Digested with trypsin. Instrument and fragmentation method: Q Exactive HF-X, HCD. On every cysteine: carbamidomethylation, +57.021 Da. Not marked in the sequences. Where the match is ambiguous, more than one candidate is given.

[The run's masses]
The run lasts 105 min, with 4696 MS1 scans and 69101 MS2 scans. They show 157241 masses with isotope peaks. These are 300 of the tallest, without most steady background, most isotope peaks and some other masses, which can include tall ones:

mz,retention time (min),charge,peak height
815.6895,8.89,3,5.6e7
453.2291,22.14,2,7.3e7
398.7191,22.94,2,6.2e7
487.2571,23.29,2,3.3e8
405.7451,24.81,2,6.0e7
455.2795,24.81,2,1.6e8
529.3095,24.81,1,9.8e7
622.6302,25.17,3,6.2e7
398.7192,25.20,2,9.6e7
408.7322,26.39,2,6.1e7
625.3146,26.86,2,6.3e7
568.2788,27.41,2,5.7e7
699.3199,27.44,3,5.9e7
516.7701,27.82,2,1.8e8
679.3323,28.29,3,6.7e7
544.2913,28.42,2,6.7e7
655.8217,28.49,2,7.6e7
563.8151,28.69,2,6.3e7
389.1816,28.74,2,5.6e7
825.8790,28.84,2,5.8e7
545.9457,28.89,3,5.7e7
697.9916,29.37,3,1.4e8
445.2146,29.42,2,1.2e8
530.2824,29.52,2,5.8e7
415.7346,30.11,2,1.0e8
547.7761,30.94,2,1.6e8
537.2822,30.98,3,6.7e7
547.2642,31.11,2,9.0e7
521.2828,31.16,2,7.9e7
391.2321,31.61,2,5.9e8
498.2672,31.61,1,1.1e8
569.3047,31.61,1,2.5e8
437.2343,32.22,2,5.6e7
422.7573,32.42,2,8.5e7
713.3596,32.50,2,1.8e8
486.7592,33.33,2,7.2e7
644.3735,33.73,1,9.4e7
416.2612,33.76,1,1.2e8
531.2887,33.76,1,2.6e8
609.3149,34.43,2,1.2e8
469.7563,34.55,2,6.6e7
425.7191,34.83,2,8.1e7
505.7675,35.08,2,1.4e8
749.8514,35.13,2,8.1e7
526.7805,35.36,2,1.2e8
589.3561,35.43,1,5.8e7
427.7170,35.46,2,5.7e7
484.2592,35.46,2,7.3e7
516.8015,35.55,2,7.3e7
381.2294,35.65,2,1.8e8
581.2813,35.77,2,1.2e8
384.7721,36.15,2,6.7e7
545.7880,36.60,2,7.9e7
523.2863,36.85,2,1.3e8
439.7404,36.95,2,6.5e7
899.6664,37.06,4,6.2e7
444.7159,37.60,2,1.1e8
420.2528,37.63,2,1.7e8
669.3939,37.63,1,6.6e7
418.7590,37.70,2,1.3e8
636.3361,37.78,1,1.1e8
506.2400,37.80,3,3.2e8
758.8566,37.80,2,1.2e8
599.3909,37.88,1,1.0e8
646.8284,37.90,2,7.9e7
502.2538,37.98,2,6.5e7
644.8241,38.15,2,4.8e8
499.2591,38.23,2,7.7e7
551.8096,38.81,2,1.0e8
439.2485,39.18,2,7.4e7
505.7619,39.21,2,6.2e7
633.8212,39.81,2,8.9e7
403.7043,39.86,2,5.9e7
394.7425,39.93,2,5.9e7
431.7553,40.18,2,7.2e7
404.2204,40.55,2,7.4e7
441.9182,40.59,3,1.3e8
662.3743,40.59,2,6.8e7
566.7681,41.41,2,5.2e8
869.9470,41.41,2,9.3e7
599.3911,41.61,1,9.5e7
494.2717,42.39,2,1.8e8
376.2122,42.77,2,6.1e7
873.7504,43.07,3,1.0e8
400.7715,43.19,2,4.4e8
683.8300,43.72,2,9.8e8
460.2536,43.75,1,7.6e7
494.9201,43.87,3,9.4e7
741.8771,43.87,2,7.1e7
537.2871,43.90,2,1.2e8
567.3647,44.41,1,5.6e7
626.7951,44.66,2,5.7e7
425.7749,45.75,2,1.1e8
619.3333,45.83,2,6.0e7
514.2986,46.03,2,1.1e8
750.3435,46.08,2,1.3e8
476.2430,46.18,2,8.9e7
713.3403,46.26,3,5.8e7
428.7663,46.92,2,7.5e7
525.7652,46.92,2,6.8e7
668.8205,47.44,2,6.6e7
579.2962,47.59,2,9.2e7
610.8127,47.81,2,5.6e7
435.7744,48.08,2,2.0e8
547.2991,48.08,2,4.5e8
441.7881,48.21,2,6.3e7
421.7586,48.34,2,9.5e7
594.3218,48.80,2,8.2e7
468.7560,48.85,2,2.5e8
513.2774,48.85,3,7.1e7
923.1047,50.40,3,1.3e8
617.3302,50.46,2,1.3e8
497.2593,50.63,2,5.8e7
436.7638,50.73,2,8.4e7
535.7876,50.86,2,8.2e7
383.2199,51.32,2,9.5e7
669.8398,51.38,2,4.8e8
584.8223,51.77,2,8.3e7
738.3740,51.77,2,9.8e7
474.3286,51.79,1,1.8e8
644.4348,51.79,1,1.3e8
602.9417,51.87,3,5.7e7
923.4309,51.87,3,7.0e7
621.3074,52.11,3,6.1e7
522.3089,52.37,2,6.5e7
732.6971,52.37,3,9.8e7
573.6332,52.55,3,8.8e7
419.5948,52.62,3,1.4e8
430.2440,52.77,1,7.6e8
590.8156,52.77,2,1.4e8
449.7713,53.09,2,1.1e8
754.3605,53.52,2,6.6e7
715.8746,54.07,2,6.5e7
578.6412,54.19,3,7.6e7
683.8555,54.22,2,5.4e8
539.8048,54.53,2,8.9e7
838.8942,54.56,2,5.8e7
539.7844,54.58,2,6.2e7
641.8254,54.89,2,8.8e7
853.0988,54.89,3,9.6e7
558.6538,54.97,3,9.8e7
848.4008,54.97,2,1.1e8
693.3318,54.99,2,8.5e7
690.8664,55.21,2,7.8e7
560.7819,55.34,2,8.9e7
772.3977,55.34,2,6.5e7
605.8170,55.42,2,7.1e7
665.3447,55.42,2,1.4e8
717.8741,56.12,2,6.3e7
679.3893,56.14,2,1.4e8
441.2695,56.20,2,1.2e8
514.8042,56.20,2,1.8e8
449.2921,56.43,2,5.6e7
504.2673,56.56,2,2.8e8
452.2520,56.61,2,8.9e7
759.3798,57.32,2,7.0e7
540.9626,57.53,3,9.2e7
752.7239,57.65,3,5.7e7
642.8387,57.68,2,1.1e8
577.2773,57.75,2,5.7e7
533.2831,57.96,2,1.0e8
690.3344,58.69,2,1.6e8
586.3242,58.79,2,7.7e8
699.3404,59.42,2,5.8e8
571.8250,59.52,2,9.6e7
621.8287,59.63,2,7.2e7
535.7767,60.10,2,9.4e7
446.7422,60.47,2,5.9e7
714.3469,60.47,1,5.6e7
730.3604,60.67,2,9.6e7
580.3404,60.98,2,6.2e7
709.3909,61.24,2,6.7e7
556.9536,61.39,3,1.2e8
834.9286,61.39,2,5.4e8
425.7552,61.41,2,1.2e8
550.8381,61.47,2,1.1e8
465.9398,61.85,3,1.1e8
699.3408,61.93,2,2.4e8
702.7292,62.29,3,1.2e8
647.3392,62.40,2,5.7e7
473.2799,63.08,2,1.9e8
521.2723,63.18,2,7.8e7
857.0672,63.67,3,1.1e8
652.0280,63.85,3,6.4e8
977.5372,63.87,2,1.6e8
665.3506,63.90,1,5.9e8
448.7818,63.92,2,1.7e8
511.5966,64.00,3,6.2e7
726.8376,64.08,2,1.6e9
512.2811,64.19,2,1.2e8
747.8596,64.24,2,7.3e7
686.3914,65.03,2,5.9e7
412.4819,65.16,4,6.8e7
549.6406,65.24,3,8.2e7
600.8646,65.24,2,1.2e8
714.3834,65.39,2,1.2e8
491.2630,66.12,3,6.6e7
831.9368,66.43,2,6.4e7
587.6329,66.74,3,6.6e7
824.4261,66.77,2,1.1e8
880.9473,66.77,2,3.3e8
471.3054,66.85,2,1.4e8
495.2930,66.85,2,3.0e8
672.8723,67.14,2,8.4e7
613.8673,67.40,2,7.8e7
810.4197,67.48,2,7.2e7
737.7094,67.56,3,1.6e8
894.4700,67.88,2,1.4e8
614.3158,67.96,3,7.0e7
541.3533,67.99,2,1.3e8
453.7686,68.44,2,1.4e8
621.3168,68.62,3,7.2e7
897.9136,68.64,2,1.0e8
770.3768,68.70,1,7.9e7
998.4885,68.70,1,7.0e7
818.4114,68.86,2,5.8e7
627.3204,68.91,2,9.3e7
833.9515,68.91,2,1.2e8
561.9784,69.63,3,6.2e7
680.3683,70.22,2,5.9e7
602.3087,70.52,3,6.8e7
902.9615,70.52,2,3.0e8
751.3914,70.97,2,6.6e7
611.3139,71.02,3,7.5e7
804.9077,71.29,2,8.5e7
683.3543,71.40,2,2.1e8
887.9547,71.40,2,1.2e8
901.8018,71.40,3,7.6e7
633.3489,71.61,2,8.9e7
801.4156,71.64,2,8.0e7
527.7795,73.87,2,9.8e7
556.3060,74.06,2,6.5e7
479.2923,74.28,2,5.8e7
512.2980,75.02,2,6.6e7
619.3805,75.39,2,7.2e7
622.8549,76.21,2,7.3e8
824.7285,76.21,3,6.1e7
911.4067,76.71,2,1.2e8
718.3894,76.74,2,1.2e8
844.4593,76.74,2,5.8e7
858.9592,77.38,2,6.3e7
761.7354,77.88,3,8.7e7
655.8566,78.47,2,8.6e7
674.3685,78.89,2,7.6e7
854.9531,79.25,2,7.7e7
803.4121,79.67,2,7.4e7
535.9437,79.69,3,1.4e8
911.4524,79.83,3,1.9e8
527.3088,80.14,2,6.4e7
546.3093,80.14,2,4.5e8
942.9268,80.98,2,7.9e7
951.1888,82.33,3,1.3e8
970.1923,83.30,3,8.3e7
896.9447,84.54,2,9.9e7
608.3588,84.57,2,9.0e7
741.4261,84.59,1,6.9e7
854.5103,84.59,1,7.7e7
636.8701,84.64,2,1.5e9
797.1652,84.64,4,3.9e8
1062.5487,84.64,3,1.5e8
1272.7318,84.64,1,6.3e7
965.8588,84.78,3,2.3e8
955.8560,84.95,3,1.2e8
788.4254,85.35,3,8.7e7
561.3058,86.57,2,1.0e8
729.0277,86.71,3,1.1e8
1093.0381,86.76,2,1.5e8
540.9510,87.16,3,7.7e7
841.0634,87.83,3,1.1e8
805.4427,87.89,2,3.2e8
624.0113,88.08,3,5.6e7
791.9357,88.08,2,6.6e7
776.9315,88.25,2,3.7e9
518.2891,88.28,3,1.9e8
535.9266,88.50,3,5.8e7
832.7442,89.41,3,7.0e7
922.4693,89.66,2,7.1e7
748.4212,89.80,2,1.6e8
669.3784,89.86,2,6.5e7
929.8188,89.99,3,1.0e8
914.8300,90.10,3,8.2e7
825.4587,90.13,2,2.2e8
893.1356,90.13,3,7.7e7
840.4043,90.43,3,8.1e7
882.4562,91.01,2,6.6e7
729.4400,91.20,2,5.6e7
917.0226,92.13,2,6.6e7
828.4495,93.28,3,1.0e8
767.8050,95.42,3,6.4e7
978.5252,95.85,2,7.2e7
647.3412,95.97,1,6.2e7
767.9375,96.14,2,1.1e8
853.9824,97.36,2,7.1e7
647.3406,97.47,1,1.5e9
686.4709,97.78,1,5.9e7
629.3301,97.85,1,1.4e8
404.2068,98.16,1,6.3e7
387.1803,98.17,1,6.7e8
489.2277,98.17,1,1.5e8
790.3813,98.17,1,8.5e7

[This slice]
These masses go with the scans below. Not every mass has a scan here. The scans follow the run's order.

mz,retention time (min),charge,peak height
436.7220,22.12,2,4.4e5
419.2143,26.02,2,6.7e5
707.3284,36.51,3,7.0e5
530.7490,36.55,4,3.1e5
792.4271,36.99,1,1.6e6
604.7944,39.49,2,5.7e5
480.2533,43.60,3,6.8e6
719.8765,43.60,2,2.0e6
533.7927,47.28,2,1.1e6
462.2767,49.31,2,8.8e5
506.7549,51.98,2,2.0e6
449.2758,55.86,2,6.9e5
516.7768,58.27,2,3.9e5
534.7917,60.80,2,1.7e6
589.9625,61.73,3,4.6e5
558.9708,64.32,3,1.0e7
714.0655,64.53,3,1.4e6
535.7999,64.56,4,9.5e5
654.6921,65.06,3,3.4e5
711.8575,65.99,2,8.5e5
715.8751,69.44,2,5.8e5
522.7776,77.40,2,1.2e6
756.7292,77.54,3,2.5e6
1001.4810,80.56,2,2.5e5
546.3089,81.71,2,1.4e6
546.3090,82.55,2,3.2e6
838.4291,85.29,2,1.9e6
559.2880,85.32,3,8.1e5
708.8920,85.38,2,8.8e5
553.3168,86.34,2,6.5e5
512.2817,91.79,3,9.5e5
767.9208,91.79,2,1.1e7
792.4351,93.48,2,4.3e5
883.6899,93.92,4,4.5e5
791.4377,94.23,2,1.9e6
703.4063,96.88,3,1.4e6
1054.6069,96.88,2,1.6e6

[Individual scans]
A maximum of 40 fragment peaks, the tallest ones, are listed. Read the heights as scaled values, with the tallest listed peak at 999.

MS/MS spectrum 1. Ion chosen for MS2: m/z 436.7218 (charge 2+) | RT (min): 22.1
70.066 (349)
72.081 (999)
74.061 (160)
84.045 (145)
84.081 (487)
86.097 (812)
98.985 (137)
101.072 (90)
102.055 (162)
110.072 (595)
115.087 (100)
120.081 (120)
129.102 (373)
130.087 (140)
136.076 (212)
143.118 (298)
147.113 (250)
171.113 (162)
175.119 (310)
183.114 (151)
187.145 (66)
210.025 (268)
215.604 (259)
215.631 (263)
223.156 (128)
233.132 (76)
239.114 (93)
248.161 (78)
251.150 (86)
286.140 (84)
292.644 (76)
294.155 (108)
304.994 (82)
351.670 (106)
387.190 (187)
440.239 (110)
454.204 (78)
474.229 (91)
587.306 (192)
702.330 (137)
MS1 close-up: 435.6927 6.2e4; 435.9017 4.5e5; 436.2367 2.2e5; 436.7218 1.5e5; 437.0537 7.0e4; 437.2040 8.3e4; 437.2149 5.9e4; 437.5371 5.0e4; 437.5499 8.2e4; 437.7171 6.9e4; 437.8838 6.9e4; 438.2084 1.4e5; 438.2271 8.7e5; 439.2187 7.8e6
Marked peaks: y1 175.12; y4 440.24; y5 587.31; y5++ 294.16; y6 702.33; y6++ 351.67; y7++ 387.19; b2 171.11; b3 286.14; a2 143.12; Imm-V 72.08; Imm-H 110.07; Imm-F 120.08
Assignment: VADFGHAR, confident

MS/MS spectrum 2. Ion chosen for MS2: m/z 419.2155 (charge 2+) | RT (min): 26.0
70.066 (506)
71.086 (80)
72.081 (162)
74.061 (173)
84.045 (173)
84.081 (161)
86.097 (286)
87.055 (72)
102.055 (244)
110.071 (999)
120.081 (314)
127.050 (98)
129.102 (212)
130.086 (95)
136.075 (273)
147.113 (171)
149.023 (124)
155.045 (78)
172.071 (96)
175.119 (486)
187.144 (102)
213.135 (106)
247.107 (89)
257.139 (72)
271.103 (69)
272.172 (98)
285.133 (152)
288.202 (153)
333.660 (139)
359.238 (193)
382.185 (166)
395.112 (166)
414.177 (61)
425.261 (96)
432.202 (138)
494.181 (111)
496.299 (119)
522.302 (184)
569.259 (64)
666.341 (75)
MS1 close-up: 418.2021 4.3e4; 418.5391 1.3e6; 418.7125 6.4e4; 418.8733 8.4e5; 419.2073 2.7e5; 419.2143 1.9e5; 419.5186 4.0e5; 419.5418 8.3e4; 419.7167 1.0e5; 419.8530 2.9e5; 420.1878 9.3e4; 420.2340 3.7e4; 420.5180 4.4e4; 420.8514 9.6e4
Marked peaks: y1 175.12; y2 288.20; y3 359.24; y4 522.30; b2 172.07; y7-NH3++ 382.19; b2-NH3 155.05; Imm-L/I 86.10; Imm-N 87.06; Imm-Y 136.08
Assignment: GNGSYAIR, probable

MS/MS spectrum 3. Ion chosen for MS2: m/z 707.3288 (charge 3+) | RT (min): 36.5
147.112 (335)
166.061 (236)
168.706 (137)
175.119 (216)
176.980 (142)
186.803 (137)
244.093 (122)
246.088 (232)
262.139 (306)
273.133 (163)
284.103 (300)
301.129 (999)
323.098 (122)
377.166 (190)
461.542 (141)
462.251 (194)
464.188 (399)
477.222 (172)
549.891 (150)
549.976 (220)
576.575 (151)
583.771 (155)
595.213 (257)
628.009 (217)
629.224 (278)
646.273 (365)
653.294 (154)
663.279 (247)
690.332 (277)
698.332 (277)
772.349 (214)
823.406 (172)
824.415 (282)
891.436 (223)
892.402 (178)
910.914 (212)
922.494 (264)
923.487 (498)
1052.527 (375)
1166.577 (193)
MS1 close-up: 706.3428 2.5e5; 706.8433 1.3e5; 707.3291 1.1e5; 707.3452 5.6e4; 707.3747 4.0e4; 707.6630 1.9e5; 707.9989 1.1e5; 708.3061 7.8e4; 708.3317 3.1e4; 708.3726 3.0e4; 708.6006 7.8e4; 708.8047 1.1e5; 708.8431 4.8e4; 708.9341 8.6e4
Marked peaks: y1 147.11; y2 262.14; y3 377.17; y8 891.44; y14++ 772.35; b2 301.13; b3 464.19; a2 273.13
Assignment: YHYINQGESHSVNTIDDK, probable

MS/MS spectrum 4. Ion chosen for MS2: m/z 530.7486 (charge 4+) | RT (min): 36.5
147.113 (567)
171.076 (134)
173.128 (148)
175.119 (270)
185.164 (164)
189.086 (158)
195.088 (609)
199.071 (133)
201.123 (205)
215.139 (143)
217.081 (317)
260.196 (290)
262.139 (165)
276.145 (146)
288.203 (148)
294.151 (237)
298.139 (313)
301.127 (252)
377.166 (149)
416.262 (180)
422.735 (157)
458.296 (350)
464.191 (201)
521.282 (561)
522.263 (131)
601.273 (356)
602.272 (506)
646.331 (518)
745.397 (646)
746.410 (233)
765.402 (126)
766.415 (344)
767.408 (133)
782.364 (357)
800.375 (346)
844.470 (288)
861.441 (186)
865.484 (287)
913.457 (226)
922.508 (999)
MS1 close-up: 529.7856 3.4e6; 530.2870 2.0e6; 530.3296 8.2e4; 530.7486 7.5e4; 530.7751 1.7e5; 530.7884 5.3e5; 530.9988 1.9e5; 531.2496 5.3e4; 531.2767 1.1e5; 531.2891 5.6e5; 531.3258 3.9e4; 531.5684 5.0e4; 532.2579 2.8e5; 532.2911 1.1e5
The same neutral mass as scan 3, at another charge and at about the same time. Shared peaks include scan 3's b2, b3, y1, y2 and y3.
Marked peaks: y1 147.11; y2 262.14; y3 377.17; y3++ 189.09; b2 301.13; b3 464.19
Assignment: YHYINQGESHSVNTIDDK, probable

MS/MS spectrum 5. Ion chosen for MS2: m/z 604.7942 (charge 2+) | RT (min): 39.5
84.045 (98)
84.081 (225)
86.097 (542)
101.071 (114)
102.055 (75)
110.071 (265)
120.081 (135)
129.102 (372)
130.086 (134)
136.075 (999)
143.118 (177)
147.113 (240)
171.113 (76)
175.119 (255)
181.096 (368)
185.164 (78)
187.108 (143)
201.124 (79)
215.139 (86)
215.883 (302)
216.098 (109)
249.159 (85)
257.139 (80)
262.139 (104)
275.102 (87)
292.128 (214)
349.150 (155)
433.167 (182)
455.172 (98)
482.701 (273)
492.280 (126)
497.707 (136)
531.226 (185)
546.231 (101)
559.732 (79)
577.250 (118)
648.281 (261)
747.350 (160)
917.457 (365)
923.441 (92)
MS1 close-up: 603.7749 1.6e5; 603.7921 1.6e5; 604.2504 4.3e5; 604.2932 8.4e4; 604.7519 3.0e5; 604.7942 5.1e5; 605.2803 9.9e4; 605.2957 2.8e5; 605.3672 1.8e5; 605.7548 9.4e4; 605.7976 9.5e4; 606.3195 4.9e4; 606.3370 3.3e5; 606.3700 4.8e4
Marked peaks: y1 147.11; y2 262.14; y5 577.25; y6 648.28; y7 747.35; y9 917.46; b2 292.13; b3 349.15; y1-H2O 129.10; y1-NH3 130.09; b2-NH3 275.10; internal-GL-CO 143.12; internal-GL 171.11; Imm-E-H2O 84.05; Imm-K-NH3 84.08; Imm-L/I 86.10; Imm-Q 101.07; Imm-E 102.06; Imm-Y 136.08
Assignment: YQGLVAAEDDK, confident

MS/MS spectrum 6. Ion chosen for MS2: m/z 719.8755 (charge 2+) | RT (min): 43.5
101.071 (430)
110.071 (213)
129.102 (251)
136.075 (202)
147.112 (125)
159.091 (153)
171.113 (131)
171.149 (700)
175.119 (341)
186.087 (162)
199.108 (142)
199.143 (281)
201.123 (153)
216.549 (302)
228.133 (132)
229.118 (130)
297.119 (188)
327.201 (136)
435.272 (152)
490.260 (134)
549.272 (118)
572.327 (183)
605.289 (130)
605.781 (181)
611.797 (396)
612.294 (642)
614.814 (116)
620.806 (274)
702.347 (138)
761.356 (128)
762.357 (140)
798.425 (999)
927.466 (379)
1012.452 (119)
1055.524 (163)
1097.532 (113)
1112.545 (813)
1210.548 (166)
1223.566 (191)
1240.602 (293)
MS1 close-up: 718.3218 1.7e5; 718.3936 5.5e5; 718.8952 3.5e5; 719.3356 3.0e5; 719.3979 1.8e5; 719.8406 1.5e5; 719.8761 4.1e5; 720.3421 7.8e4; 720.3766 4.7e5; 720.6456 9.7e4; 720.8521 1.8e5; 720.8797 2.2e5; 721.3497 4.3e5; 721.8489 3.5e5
Marked peaks: y1 175.12; y3 435.27; y4 572.33; y6 798.43; y7 927.47; y8 1055.52; y9 1112.55; y10 1240.60; y10++ 620.81; b2 199.14; b3 327.20; y10-H2O++ 611.80; y10-NH3++ 612.29; a2 171.15; internal-QG 186.09; internal-VQ 228.13; Imm-Q 101.07; Imm-H 110.07
Assignment: VVQGQEPEHFLR, confident

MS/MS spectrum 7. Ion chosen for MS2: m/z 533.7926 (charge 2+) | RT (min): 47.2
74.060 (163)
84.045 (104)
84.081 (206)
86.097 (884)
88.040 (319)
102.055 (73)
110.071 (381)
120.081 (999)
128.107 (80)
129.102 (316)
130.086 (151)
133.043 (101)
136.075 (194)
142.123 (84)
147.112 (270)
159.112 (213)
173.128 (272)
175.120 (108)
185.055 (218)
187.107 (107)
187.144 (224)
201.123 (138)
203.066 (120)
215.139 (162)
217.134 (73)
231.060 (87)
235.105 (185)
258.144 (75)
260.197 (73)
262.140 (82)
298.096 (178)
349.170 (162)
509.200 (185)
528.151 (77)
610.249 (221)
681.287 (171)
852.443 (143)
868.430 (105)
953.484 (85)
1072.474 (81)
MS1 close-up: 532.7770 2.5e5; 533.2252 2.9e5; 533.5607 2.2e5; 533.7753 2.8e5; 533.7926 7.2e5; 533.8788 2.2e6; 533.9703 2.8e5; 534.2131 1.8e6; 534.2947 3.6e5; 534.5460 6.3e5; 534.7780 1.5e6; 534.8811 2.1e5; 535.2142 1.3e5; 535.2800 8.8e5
Marked peaks: y1 147.11; y2 260.20; y7 852.44; y8 953.48; b2 215.14; y1-H2O 129.10; y1-NH3 130.09; a2 187.14; Imm-T 74.06; Imm-K-NH3 84.08; Imm-L/I 86.10; Imm-D 88.04; Imm-Y 136.08
Assignment: LTNDYTVLK, confident

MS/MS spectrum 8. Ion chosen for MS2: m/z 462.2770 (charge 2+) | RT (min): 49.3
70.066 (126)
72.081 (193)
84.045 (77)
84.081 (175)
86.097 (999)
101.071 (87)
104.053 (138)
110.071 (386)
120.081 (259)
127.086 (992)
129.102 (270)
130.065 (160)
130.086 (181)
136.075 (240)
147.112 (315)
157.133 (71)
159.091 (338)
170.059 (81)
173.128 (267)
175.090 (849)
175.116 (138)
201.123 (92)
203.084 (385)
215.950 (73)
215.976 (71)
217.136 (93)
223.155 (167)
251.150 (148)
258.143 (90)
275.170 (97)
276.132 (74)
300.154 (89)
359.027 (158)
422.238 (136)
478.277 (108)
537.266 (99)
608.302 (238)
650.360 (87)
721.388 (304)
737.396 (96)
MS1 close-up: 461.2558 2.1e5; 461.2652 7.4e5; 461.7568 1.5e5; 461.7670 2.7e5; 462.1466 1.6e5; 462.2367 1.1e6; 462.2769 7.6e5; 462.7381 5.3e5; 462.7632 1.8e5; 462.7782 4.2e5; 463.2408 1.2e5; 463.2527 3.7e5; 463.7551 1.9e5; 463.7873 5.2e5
Marked peaks: y1 147.11; b2 251.15; b4 478.28; y1-H2O 129.10; y1-NH3 130.09; a2 223.16; Imm-V 72.08; Imm-Q-NH3 84.05; Imm-K-NH3 84.08; Imm-L/I 86.10; Imm-Q 101.07; Imm-H 110.07; Imm-W 159.09
Assignment: HIVQWIK, probable

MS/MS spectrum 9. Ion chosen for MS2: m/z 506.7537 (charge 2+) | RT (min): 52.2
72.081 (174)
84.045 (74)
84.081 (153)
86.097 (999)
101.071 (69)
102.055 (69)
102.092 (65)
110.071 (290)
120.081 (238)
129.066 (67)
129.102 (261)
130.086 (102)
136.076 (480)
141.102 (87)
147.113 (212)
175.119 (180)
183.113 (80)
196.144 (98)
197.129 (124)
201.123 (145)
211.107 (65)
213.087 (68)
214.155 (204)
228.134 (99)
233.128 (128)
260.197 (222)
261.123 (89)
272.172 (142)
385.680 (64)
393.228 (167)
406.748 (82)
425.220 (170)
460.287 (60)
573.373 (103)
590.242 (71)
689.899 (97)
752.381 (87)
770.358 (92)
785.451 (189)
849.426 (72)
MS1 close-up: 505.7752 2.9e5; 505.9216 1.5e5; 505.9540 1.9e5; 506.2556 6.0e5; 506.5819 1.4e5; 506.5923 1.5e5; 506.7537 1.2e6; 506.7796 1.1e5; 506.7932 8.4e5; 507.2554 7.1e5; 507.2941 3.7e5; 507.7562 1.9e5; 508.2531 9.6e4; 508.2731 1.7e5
Marked peaks: y1 147.11; y2 260.20; y6 752.38; y7 849.43; y7++ 425.22; b2 261.12; y1-H2O 129.10; y1-NH3 130.09; a2 233.13; internal-PYDVD 590.24; Imm-V 72.08; Imm-K-NH3 84.08; Imm-L/I 86.10; Imm-Y 136.08
Assignment: YPYDVDLK, probable

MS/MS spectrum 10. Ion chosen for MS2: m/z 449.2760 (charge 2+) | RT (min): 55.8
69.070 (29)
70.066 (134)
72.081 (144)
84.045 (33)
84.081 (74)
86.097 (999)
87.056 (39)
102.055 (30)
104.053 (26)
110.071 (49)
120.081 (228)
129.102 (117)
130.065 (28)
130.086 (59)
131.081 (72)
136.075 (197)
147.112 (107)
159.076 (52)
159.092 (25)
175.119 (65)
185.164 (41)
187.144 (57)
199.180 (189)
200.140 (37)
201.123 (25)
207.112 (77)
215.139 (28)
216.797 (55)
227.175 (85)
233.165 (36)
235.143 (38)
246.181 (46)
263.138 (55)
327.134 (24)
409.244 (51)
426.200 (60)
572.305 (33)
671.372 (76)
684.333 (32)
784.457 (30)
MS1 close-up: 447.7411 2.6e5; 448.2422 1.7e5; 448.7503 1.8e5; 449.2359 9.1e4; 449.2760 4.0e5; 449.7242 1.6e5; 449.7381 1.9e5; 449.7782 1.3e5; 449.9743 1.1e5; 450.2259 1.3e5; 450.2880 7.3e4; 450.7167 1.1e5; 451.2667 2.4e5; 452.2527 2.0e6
Marked peaks: y1 147.11; y2 246.18; y3 409.24; y4 572.31; y5 671.37; y6 784.46; b2 227.18; y1-H2O 129.10; y1-NH3 130.09; a2 199.18; internal-VY-CO 235.14; internal-VY 263.14; internal-YY 327.13; internal-VYY 426.20; Imm-V 72.08; Imm-K-NH3 84.08; Imm-L/I 86.10; Imm-Y 136.08
Assignment: ILVYYVK, probable

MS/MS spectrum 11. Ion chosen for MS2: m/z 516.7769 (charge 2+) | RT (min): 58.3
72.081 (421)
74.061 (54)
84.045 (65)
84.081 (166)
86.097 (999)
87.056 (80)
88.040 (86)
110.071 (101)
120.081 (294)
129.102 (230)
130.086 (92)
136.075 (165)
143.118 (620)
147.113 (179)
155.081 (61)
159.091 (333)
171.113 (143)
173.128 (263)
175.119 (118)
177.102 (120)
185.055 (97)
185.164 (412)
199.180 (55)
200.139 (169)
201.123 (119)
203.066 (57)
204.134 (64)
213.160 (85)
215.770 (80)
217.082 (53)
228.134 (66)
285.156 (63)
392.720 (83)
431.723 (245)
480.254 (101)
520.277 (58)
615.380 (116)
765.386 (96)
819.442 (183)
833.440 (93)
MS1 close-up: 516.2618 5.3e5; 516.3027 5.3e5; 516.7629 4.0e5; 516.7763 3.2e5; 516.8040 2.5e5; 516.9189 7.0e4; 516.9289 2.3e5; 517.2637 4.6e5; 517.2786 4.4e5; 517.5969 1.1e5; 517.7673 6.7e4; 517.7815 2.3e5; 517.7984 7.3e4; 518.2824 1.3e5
Marked peaks: y1 175.12; y4 480.25; y7 765.39; y8++ 431.72; b2 171.11; a2 143.12; Imm-L/I 86.10; Imm-D 88.04; Imm-F 120.08
Assignment: LGPGDIAFSR, likely

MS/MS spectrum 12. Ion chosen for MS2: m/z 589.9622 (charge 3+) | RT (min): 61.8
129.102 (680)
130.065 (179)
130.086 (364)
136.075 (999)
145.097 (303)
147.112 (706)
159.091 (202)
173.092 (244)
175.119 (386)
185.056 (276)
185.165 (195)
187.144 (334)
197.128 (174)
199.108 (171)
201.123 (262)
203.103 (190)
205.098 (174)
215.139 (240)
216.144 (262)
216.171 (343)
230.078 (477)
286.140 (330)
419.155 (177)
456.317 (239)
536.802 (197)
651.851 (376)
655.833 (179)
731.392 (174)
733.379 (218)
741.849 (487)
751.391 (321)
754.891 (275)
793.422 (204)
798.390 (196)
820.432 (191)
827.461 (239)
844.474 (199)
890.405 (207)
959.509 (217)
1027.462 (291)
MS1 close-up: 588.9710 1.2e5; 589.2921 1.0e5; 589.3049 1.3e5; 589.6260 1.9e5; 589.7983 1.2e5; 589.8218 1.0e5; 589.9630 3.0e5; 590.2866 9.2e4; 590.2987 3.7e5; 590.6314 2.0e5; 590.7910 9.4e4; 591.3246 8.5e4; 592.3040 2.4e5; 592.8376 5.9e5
Marked peaks: y1 147.11; y6 731.39; y7 844.47; y8 959.51; y9++ 536.80; y11++ 651.85; y12++ 733.38; b2 230.08; y1-H2O 129.10; y1-NH3 130.09; y7-NH3 827.46; Imm-Y 136.08
Assignment: DNAYTELDLADREIK via the M+2 peak, confident

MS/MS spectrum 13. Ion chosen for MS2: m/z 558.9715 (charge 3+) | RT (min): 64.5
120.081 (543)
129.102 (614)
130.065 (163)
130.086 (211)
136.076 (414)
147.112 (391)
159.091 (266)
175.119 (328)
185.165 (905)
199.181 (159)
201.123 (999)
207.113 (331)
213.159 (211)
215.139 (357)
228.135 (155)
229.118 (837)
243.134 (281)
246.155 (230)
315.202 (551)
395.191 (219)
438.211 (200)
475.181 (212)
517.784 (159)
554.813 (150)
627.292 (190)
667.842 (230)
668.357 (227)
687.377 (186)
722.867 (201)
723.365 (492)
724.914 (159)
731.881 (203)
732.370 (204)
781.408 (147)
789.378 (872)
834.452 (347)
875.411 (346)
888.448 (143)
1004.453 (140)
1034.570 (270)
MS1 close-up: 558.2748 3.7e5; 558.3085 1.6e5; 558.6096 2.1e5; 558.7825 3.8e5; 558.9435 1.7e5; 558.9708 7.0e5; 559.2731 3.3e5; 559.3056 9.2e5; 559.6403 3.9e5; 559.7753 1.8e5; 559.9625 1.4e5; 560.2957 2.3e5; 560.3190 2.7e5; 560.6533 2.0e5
Marked peaks: nothing assigned
Assignment: unidentified

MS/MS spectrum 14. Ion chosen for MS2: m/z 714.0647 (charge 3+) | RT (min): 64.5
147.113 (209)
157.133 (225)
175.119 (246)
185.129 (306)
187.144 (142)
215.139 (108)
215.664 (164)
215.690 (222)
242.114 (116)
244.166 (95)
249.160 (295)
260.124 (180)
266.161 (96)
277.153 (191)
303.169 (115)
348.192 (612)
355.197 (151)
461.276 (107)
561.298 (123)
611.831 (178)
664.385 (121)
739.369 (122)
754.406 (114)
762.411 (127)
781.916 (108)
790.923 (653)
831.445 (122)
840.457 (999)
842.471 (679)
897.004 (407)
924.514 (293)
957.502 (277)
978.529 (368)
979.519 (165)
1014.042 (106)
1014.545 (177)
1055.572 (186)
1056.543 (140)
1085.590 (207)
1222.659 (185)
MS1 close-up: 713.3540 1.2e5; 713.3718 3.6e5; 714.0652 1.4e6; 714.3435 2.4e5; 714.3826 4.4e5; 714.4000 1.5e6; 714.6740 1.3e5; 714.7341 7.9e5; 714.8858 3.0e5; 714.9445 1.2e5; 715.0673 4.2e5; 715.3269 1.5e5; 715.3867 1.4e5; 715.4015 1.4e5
Marked peaks: y1 175.12; y5 561.30; y8 842.47; y9 957.50; y10 1085.59; y11 1222.66; y11++ 611.83; y14++ 762.41; y15++ 790.92; y16++ 840.46; y17++ 897.00; y18++ 978.53; y19++ 1014.04; b2 185.13; b3 348.19; b4 461.28; y15-H2O++ 781.92; y16-H2O++ 831.45; a2 157.13; internal-YL-CO 249.16; internal-HK 266.16; internal-YL 277.15; y19++ isotope 1014.55
Assignment: LAYLVGTSIHKDPALALSDR, confident

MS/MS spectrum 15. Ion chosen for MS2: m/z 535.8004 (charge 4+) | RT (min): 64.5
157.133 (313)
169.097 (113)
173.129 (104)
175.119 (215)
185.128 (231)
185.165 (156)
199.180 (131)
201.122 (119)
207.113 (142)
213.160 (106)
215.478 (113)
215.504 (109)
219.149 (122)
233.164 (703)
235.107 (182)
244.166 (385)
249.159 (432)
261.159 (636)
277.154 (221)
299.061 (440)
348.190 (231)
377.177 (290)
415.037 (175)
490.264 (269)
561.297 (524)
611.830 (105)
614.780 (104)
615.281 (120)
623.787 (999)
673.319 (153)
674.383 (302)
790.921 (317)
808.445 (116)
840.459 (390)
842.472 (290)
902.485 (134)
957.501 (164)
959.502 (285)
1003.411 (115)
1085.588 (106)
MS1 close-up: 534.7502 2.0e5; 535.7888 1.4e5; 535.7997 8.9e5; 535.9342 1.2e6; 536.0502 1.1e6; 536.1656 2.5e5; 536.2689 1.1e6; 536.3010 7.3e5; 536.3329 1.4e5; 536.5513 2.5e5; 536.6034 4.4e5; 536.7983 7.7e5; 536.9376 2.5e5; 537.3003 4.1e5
Same neutral mass as scan 14, in a different charge state and at about the same time. The peaks in common include scan 14's y1, y5, y8, y9, y10, y11++, y15++ and y16++.
Marked peaks: y1 175.12; y3 377.18; y4 490.26; y5 561.30; y6 674.38; y8 842.47; y9 957.50; y10 1085.59; y11++ 611.83; y15++ 790.92; y16++ 840.46; b2 185.13; b3 348.19; a2 157.13
Assignment: LAYLVGTSIHKDPALALSDR, confident

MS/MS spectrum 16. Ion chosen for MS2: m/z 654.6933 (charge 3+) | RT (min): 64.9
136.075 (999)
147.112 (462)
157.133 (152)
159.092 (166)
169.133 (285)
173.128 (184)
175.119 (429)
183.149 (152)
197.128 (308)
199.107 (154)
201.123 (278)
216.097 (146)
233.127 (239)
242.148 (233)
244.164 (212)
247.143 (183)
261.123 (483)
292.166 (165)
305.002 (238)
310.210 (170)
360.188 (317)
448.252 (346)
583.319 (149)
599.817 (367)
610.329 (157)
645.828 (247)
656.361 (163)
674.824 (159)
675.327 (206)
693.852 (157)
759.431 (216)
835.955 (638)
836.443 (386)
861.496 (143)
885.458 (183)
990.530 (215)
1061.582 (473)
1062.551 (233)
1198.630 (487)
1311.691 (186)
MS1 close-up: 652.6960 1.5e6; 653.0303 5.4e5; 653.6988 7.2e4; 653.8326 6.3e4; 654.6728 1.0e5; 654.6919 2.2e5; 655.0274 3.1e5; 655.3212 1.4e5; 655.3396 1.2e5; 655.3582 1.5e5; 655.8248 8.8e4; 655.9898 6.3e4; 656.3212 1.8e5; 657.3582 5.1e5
Marked peaks: y1 175.12; y7 861.50; y8 990.53; y9 1061.58; y10 1198.63; y10++ 599.82; y11 1311.69; y11++ 656.36; y14++ 835.96; b2 292.17; b15-H2O++ 885.46; internal-YP-CO 233.13; internal-YP 261.12; internal-PYV 360.19; Imm-Y 136.08
Assignment: KYPYVIHAEQNALLFR, probable

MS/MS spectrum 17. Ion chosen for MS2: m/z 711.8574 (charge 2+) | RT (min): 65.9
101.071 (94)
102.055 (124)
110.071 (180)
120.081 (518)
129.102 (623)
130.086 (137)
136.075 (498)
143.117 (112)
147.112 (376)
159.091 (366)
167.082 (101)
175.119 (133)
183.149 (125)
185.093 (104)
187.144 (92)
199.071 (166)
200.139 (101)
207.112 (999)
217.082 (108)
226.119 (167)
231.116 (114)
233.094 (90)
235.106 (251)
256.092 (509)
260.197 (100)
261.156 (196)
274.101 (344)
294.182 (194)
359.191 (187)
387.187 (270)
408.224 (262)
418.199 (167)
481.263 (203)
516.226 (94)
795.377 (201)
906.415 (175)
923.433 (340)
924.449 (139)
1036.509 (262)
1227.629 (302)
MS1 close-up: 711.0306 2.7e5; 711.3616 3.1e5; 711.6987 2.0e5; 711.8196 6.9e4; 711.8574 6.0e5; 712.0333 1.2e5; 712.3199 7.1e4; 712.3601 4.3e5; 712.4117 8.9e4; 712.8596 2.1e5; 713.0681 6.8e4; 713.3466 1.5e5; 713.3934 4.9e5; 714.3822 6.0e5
Marked peaks: y1 147.11; y2 261.16; y3 408.22; y6 795.38; y7 923.43; y8 1036.51; b2 217.08; b3 274.10; b4 387.19; y1-H2O 129.10; y1-NH3 130.09; y7-NH3 906.42; b2-H2O 199.07; b3-H2O 256.09; a4 359.19; internal-IQNC 516.23; Imm-Q 101.07; Imm-F 120.08
Assignment: DTGLIQNCIFNK, confident

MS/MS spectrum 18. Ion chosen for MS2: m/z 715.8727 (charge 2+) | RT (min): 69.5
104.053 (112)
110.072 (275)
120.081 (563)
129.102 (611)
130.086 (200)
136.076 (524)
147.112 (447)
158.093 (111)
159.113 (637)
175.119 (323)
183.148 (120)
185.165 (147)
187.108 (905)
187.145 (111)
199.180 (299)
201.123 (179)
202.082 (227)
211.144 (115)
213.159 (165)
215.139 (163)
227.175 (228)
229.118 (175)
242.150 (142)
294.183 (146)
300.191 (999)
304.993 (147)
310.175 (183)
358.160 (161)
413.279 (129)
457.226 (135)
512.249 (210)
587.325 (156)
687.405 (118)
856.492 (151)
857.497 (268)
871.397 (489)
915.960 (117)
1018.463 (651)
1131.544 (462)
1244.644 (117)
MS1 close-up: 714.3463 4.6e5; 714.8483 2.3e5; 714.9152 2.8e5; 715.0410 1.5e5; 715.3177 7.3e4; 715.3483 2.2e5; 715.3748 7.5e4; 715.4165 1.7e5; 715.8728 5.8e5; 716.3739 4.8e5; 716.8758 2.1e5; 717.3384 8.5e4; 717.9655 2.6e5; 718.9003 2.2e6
Marked peaks: y1 147.11; y2 310.18; y4 512.25; y8 871.40; y9 1018.46; y10 1131.54; y11 1244.64; b2 187.11; b3 300.19; b4 413.28; y1-H2O 129.10; y1-NH3 130.09; a2 159.11; internal-VL-CO 185.17; internal-LL-CO 199.18; internal-SN 202.08; internal-VL 213.16; internal-LL 227.18; Imm-M 104.05; Imm-F 120.08; Imm-Y 136.08
Assignment: SVLLFSNSAAMYK, confident

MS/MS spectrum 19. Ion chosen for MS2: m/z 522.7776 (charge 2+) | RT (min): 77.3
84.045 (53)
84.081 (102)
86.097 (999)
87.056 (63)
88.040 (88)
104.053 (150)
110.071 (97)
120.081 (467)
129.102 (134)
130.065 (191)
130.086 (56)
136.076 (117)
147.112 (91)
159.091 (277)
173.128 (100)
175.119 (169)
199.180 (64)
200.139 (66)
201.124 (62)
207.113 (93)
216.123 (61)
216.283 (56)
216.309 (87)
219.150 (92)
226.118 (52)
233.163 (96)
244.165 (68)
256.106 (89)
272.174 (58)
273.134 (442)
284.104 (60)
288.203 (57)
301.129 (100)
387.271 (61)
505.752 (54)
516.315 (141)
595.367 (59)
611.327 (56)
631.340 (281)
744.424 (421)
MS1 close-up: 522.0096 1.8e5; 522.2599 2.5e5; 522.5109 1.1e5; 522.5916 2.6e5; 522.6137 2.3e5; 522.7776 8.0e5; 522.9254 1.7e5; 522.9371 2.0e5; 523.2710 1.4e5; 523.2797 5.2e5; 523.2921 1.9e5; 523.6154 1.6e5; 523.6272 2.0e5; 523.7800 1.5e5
Marked peaks: y1 175.12; y2 288.20; y4 516.32; y5 631.34; y6 744.42; b2 301.13; b2-NH3 284.10; a1 87.06; a2 273.13; Imm-L/I 86.10; Imm-D 88.04; Imm-W 159.09
Assignment: NWLDDLLR, probable

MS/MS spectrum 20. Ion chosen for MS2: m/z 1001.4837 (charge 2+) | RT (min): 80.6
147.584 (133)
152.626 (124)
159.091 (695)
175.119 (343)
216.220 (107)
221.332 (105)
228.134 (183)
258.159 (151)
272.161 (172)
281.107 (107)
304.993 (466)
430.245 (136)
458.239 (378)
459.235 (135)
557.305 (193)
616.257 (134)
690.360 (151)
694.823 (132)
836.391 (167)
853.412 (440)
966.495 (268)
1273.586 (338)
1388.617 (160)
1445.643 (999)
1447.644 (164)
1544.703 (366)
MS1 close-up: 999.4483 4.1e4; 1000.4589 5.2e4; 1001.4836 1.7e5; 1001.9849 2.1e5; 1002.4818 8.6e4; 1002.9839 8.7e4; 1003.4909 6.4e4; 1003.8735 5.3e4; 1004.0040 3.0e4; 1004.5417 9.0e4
Marked peaks: y1 175.12; y6 690.36; y7 853.41; y8 966.50; y10 1273.59; y11 1388.62; y11++ 694.82; y12 1445.64; y13 1544.70; b3 272.16; b4 458.24; b5 557.31; y7-NH3 836.39; a4 430.25; Imm-W 159.09
Assignment: TGLWVGDCFIYTNSVNR, confident

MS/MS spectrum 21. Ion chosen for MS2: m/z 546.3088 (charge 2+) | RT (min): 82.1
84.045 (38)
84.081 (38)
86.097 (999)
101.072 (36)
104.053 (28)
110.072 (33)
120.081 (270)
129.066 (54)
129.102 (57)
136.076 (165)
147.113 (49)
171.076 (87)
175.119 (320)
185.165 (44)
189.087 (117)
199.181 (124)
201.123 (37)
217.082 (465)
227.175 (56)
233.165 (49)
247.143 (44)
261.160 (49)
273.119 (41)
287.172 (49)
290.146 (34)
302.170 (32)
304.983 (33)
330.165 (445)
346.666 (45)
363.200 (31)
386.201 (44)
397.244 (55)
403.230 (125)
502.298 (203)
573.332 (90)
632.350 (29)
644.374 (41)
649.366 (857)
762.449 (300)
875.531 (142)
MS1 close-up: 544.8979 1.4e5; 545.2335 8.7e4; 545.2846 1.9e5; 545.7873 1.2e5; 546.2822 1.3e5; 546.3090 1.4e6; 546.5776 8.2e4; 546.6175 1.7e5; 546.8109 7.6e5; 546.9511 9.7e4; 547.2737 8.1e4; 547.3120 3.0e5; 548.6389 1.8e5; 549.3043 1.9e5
Marked peaks: y1 175.12; y2 290.15; y3 403.23; y4 502.30; y5 649.37; y6 762.45; y7 875.53; b2 217.08; b3 330.17; y2-NH3 273.12; y3-NH3 386.20; a2 189.09; a3 302.17; internal-LI-CO 199.18; internal-LI 227.18; internal-IF-CO 233.17; internal-FV 247.14; internal-IF 261.16; Imm-L/I 86.10; Imm-F 120.08
Assignment: TDLIFVLDR, confident

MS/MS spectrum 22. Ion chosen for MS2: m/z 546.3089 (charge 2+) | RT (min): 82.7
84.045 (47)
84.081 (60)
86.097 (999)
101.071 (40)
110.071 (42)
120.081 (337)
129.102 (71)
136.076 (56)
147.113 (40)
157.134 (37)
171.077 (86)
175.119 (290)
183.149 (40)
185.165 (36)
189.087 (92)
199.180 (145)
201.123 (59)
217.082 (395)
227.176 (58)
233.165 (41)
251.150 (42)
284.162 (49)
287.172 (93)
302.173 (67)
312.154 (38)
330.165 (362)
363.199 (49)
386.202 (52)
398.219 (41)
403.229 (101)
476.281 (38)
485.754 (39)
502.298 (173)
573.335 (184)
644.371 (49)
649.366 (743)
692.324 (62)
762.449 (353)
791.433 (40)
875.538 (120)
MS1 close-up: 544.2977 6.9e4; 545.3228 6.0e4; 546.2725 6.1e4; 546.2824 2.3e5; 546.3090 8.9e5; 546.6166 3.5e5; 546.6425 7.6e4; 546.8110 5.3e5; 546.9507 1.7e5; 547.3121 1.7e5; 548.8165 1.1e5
Same precursor as scan 21. Recurring here: scan 21's b2, b3, y1, y3, y4, y5, y6 and y7.
Marked peaks: y1 175.12; y3 403.23; y4 502.30; y5 649.37; y6 762.45; y7 875.54; b2 217.08; b3 330.17; y3-NH3 386.20; b3-H2O 312.15; a2 189.09; a3 302.17; internal-LI-CO 199.18; internal-LI 227.18; Imm-L/I 86.10; Imm-F 120.08
Assignment: TDLIFVLDR, confident

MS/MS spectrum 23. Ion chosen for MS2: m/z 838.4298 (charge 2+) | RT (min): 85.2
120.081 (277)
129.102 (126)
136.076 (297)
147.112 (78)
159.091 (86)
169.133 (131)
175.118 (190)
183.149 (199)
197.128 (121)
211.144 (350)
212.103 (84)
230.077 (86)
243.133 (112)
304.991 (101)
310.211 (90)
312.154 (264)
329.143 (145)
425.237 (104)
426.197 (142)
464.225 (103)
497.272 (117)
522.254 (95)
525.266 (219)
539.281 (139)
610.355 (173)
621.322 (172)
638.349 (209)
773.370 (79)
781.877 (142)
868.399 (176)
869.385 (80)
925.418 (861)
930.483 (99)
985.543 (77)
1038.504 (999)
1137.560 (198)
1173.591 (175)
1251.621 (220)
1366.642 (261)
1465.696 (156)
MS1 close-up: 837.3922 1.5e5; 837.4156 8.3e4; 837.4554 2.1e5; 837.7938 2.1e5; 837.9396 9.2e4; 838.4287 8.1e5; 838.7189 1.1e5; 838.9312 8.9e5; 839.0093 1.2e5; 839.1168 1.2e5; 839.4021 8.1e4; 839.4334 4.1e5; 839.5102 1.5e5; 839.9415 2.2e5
Marked peaks: y1 175.12; y4 464.23; y8 868.40; y9 925.42; y10 1038.50; y11 1137.56; y12 1251.62; y13 1366.64; y14 1465.70; y15++ 781.88; b2 211.14; b3 310.21; b4 425.24; b5 539.28; b6 638.35; y8-NH3++ 426.20; y15-NH3++ 773.37; b5-NH3 522.25; b6-NH3 621.32; a2 183.15; a6 610.36; internal-PV-CO 169.13; internal-PV 197.13; internal-DN 230.08; internal-PVD 312.15; internal-VDN 329.14; internal-PVDNV 525.27; Imm-F 120.08
Assignment: LPVDNVLGGAFESAMR, confident

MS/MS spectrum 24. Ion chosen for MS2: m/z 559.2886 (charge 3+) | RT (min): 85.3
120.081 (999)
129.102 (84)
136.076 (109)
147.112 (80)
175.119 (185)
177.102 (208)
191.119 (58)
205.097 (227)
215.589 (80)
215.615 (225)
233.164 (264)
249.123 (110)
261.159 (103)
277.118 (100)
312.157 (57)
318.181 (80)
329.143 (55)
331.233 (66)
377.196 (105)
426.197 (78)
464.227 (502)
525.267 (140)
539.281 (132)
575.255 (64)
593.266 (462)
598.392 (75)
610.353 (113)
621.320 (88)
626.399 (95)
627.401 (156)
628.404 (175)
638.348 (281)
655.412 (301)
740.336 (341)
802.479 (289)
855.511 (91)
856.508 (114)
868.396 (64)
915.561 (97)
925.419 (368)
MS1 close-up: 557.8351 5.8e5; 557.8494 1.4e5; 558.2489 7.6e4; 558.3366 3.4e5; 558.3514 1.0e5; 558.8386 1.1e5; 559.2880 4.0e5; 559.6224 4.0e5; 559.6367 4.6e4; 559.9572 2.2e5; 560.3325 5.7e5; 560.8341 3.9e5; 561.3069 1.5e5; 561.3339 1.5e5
The same neutral mass as scan 23, at another charge and at about the same time. Recurring here: that scan's b5, b6, y1, y4, y8 and y9.
Marked peaks: y1 175.12; y3 377.20; y4 464.23; y5 593.27; y6 740.34; y8 868.40; y9 925.42; b5 539.28; b6 638.35; y5-H2O 575.26; b6-NH3 621.32; a6 610.35; internal-FE-CO 249.12; internal-FE 277.12; internal-PVD 312.16; internal-VDN 329.14; internal-PVDN 426.20; internal-PVDNV 525.27; Imm-F 120.08
Assignment: LPVDNVLGGAFESAMR, confident

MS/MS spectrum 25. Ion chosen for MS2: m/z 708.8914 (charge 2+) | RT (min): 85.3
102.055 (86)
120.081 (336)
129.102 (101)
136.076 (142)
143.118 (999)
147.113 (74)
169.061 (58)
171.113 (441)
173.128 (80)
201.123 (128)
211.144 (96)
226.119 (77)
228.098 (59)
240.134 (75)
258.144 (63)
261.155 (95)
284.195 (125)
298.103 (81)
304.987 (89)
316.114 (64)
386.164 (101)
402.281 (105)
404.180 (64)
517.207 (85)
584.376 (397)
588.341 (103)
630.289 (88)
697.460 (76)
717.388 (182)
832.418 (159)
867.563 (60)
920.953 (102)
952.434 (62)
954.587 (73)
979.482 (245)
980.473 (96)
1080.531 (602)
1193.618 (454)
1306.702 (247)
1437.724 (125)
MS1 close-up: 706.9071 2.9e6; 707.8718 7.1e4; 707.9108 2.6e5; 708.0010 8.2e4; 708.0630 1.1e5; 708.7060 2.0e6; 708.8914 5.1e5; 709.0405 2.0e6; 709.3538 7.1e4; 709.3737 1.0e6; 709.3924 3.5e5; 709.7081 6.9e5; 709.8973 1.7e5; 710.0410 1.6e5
Marked peaks: y1 147.11; y2 261.16; y5 584.38; y6 697.46; y8 867.56; y9 954.59; b3 316.11; y1-H2O 129.10; b2-H2O 169.06; b3-H2O 298.10; a1 102.06; internal-SGL-H2O 240.13; internal-SGL 258.14; Imm-F 120.08
Assignment: EGEFSGLIPLINK, confident
Probable second peptide in the scan: GILSGTSAMLLTFDEGEVRK (3+, m/z 708.71): b2 171.11; b3 284.20; y3 402.28; y5 588.34; y6 717.39; y7 832.42; y8 979.48; y9 1080.53; y10 1193.62; y11 1306.70

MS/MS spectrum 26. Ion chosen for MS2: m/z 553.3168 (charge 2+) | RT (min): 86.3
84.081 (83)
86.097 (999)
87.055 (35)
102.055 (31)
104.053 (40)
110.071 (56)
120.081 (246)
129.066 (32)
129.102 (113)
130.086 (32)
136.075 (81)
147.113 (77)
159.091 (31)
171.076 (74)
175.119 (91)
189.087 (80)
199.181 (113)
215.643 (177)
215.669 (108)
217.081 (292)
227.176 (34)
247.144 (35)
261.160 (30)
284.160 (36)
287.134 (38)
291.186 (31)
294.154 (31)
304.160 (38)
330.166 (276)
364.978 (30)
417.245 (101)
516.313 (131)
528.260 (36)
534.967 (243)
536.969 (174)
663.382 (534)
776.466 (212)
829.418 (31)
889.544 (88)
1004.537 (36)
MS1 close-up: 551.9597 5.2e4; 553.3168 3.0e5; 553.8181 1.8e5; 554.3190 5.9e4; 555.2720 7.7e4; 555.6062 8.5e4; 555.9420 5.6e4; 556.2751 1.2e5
Marked peaks: nothing assigned
Assignment: unknown

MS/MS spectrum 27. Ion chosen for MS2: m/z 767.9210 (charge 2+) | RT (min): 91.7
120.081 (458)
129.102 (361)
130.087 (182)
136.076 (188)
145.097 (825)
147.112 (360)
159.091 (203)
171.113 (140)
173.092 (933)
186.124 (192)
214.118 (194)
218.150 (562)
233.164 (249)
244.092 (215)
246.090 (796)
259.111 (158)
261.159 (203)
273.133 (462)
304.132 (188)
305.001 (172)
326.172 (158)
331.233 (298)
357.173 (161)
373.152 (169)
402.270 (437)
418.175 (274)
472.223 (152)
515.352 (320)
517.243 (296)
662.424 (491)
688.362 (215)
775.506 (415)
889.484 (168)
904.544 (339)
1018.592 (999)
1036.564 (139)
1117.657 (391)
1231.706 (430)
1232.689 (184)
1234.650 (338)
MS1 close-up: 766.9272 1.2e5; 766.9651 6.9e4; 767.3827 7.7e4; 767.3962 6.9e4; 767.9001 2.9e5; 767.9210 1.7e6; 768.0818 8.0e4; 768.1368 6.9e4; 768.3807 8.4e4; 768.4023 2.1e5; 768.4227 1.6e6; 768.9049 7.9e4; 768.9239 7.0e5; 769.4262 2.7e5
Marked peaks: y1 147.11; y2 218.15; y3 331.23; y4 402.27; y5 515.35; y6 662.42; y7 775.51; y8 904.54; y9 1018.59; y10 1117.66; y11 1231.71; b2 173.09; b3 304.13; b4 418.18; b5 517.24; y1-H2O 129.10; y1-NH3 130.09; a2 145.10; internal-NV-CO 186.12; internal-NV 214.12; internal-IF-CO 233.16; internal-NE 244.09; internal-MN 246.09; internal-IF 261.16; Imm-F 120.08
Assignment: TAMNVNEIFLAIAK, confident

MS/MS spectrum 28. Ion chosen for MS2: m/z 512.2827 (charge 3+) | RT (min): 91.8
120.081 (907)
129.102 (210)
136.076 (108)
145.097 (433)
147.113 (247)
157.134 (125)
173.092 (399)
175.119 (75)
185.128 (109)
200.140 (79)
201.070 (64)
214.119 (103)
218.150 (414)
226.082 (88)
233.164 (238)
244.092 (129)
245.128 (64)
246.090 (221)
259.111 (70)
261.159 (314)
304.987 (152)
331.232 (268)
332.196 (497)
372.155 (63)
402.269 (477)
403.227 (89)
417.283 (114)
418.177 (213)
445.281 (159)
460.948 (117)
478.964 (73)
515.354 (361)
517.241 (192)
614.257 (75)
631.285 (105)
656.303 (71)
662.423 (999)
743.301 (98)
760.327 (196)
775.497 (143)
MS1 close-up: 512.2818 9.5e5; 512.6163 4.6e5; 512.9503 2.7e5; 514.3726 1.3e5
Same neutral mass as scan 27, in a different charge state and at about the same time. Recurring here: that scan's b5, y1, y2, y3, y4, y5, y6 and y7.
Marked peaks: y1 147.11; y2 218.15; y3 331.23; y4 402.27; y5 515.35; y6 662.42; y7 775.50; b2 173.09; b4 418.18; b5 517.24; b6 631.29; b7 760.33; y1-H2O 129.10; y2-H2O 200.14; b6-NH3 614.26; b7-NH3 743.30; a2 145.10; internal-LA-CO 157.13; internal-LA 185.13; internal-NV 214.12; internal-NE-H2O 226.08; internal-IF-CO 233.16; internal-NE 244.09; internal-MN 246.09; internal-IF 261.16; internal-FLA 332.20; internal-IFLA 445.28; Imm-F 120.08
Assignment: TAMNVNEIFLAIAK, confident

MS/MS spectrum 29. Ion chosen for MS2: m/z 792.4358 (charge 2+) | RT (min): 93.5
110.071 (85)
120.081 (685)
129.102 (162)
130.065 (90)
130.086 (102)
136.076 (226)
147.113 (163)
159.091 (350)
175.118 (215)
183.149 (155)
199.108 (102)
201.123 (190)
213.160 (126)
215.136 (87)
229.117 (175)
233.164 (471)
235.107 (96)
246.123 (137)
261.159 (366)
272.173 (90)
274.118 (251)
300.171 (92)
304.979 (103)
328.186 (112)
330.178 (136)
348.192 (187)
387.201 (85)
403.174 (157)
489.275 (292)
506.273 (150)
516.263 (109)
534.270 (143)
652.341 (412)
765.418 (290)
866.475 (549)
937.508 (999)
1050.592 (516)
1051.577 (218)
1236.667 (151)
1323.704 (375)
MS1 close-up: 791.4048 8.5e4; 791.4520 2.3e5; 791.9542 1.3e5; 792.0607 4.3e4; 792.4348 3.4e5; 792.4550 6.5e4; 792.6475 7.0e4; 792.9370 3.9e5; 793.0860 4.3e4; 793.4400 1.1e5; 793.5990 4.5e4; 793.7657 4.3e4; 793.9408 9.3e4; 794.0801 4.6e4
Marked peaks: y1 175.12; y5 489.28; y6 652.34; y7 765.42; y8 866.48; y9 937.51; y10 1050.59; y11 1236.67; y12 1323.70; b2 261.16; b3 348.19; b4 534.27; b3-H2O 330.18; b4-H2O 516.26; a2 233.16; a4 506.27; internal-SL 201.12; internal-TI 215.14; internal-FS 235.11; internal-SW-CO 246.12; internal-WL-CO 272.17; internal-SW 274.12; internal-WL 300.17; internal-SWL 387.20; Imm-F 120.08; Imm-Y 136.08; Imm-W 159.09
Assignment: IFSWLATIYGGSLR, confident

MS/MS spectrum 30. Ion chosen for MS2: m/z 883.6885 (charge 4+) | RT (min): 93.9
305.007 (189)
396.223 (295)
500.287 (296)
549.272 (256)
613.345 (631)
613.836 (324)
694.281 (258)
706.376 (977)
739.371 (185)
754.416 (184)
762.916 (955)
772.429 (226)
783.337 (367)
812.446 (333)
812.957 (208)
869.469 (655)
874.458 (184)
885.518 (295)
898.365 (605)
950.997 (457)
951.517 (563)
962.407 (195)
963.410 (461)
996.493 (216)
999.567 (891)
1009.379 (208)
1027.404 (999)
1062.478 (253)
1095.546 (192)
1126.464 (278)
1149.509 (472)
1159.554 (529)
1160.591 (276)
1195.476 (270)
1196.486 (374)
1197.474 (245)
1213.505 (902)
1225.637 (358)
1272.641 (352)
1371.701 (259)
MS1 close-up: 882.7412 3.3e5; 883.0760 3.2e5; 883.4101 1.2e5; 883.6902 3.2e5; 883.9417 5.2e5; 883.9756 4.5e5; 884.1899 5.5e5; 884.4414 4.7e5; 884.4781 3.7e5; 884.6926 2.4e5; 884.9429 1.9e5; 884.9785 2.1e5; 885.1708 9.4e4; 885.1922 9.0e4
Marked peaks: y4 549.27; b7 772.43; b8 885.52; b9 999.57; b9++ 500.29; b11 1225.64; b11++ 613.35; b12++ 706.38; b13++ 762.92; b14++ 812.45; b15++ 869.47; b16++ 951.00; b13-NH3++ 754.42; internal-PEWLVN 739.37
Assignment: AIVHTHLLNPEWLVNYFGTLSIEDSMECLK via the M+2 peak, probable

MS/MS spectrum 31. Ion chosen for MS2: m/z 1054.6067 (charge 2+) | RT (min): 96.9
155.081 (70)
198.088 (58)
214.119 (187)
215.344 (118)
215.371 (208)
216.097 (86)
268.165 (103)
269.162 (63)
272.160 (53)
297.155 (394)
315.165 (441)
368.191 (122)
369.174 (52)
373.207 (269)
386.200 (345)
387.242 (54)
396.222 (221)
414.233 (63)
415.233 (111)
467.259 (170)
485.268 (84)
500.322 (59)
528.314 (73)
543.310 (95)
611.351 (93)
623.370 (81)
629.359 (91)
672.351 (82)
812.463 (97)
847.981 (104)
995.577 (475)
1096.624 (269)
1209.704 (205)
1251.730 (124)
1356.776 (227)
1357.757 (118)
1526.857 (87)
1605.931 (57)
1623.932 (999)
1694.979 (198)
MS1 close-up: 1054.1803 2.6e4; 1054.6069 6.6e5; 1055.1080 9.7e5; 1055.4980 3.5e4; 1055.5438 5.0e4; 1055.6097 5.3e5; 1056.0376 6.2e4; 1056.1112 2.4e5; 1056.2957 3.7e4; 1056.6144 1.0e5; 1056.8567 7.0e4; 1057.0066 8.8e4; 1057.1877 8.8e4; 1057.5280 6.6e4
Marked peaks: y3 373.21; y5 543.31; y6 672.35; y9 995.58; y10 1096.62; y11 1209.70; y12 1356.78; y14 1526.86; y15 1623.93; y15++ 812.46; y16 1694.98; y16++ 847.98; b2 214.12; b3 315.17; b4 414.23; b5 485.27; y15-H2O 1605.93; b3-H2O 297.16; b4-H2O 396.22; b5-H2O 467.26; internal-PG 155.08; internal-NT-H2O 198.09; internal-NT 216.10; internal-VAP 268.17; internal-TVA 272.16; internal-NTVA 386.20; internal-PGLF 415.23; internal-PGLFL 528.31; internal-PLLEGL 623.37; internal-PGLFLT 629.36
Assignment: VNTVAPGLFLTPLLEGLPEK, confident

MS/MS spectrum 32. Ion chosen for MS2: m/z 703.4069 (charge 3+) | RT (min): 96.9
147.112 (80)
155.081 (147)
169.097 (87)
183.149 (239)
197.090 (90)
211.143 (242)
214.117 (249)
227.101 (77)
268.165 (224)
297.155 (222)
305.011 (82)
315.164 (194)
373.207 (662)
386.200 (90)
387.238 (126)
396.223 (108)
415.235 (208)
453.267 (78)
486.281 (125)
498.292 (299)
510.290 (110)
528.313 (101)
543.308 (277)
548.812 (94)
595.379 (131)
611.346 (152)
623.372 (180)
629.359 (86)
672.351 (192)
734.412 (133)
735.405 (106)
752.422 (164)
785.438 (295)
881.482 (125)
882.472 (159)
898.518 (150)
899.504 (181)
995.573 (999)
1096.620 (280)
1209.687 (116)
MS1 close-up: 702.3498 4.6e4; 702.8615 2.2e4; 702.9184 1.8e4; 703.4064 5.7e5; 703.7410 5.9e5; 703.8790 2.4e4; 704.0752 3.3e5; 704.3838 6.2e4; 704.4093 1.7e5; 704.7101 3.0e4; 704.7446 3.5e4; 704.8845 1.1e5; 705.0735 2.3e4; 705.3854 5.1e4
Same neutral mass as scan 31, at another charge and at about the same time. Shared peaks include scan 31's b2, b3, y3, y5, y6, y9, y10 and y11.
Marked peaks: y1 147.11; y3 373.21; y4 486.28; y5 543.31; y6 672.35; y7 785.44; y8 898.52; y9 995.57; y9++ 498.29; y10 1096.62; y10++ 548.81; y11 1209.69; b2 214.12; b3 315.16; b8 752.42; b9 899.50; b2-NH3 197.09; b3-H2O 297.16; b4-H2O 396.22; b8-H2O 734.41; b8-NH3 735.41; b9-H2O 881.48; b9-NH3 882.47; internal-PG 155.08; internal-AP 169.10; internal-PL-CO 183.15; internal-PL 211.14; internal-PE 227.10; internal-VAP 268.17; internal-NTVA 386.20; internal-PLLE 453.27; internal-PLLEG 510.29; internal-PGLFL 528.31; internal-PLLEGL 623.37; internal-PGLFLT 629.36
Assignment: VNTVAPGLFLTPLLEGLPEK, confident

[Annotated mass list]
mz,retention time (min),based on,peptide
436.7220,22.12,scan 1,VADFGHAR
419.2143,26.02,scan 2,GNGSYAIR
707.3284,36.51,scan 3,YHYINQGESHSVNTIDDK
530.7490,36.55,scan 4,YHYINQGESHSVNTIDDK
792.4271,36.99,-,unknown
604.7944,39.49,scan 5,YQGLVAAEDDK
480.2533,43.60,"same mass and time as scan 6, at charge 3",VVQGQEPEHFLR
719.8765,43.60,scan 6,VVQGQEPEHFLR
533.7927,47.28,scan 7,LTNDYTVLK
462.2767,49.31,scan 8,HIVQWIK
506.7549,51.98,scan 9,YPYDVDLK
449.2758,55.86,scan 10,ILVYYVK
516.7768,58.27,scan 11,LGPGDIAFSR (uncertain)
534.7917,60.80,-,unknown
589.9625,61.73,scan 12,DNAYTELDLADREIK via the M+2 peak
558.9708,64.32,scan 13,unknown
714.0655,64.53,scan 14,LAYLVGTSIHKDPALALSDR
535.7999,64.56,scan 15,LAYLVGTSIHKDPALALSDR
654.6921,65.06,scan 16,KYPYVIHAEQNALLFR
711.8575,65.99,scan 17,DTGLIQNCIFNK
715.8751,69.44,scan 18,SVLLFSNSAAMYK
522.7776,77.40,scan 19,NWLDDLLR
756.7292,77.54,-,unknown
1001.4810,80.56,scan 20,TGLWVGDCFIYTNSVNR
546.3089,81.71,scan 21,TDLIFVLDR
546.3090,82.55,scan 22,TDLIFVLDR
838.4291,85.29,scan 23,LPVDNVLGGAFESAMR
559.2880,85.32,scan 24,LPVDNVLGGAFESAMR
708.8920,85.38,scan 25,EGEFSGLIPLINK
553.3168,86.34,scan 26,unknown
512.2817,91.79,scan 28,TAMNVNEIFLAIAK
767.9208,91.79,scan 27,TAMNVNEIFLAIAK
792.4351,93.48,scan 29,IFSWLATIYGGSLR
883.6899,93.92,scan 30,AIVHTHLLNPEWLVNYFGTLSIEDSMECLK via the M+2 peak
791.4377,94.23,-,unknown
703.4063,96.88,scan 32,VNTVAPGLFLTPLLEGLPEK
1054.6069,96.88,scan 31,VNTVAPGLFLTPLLEGLPEK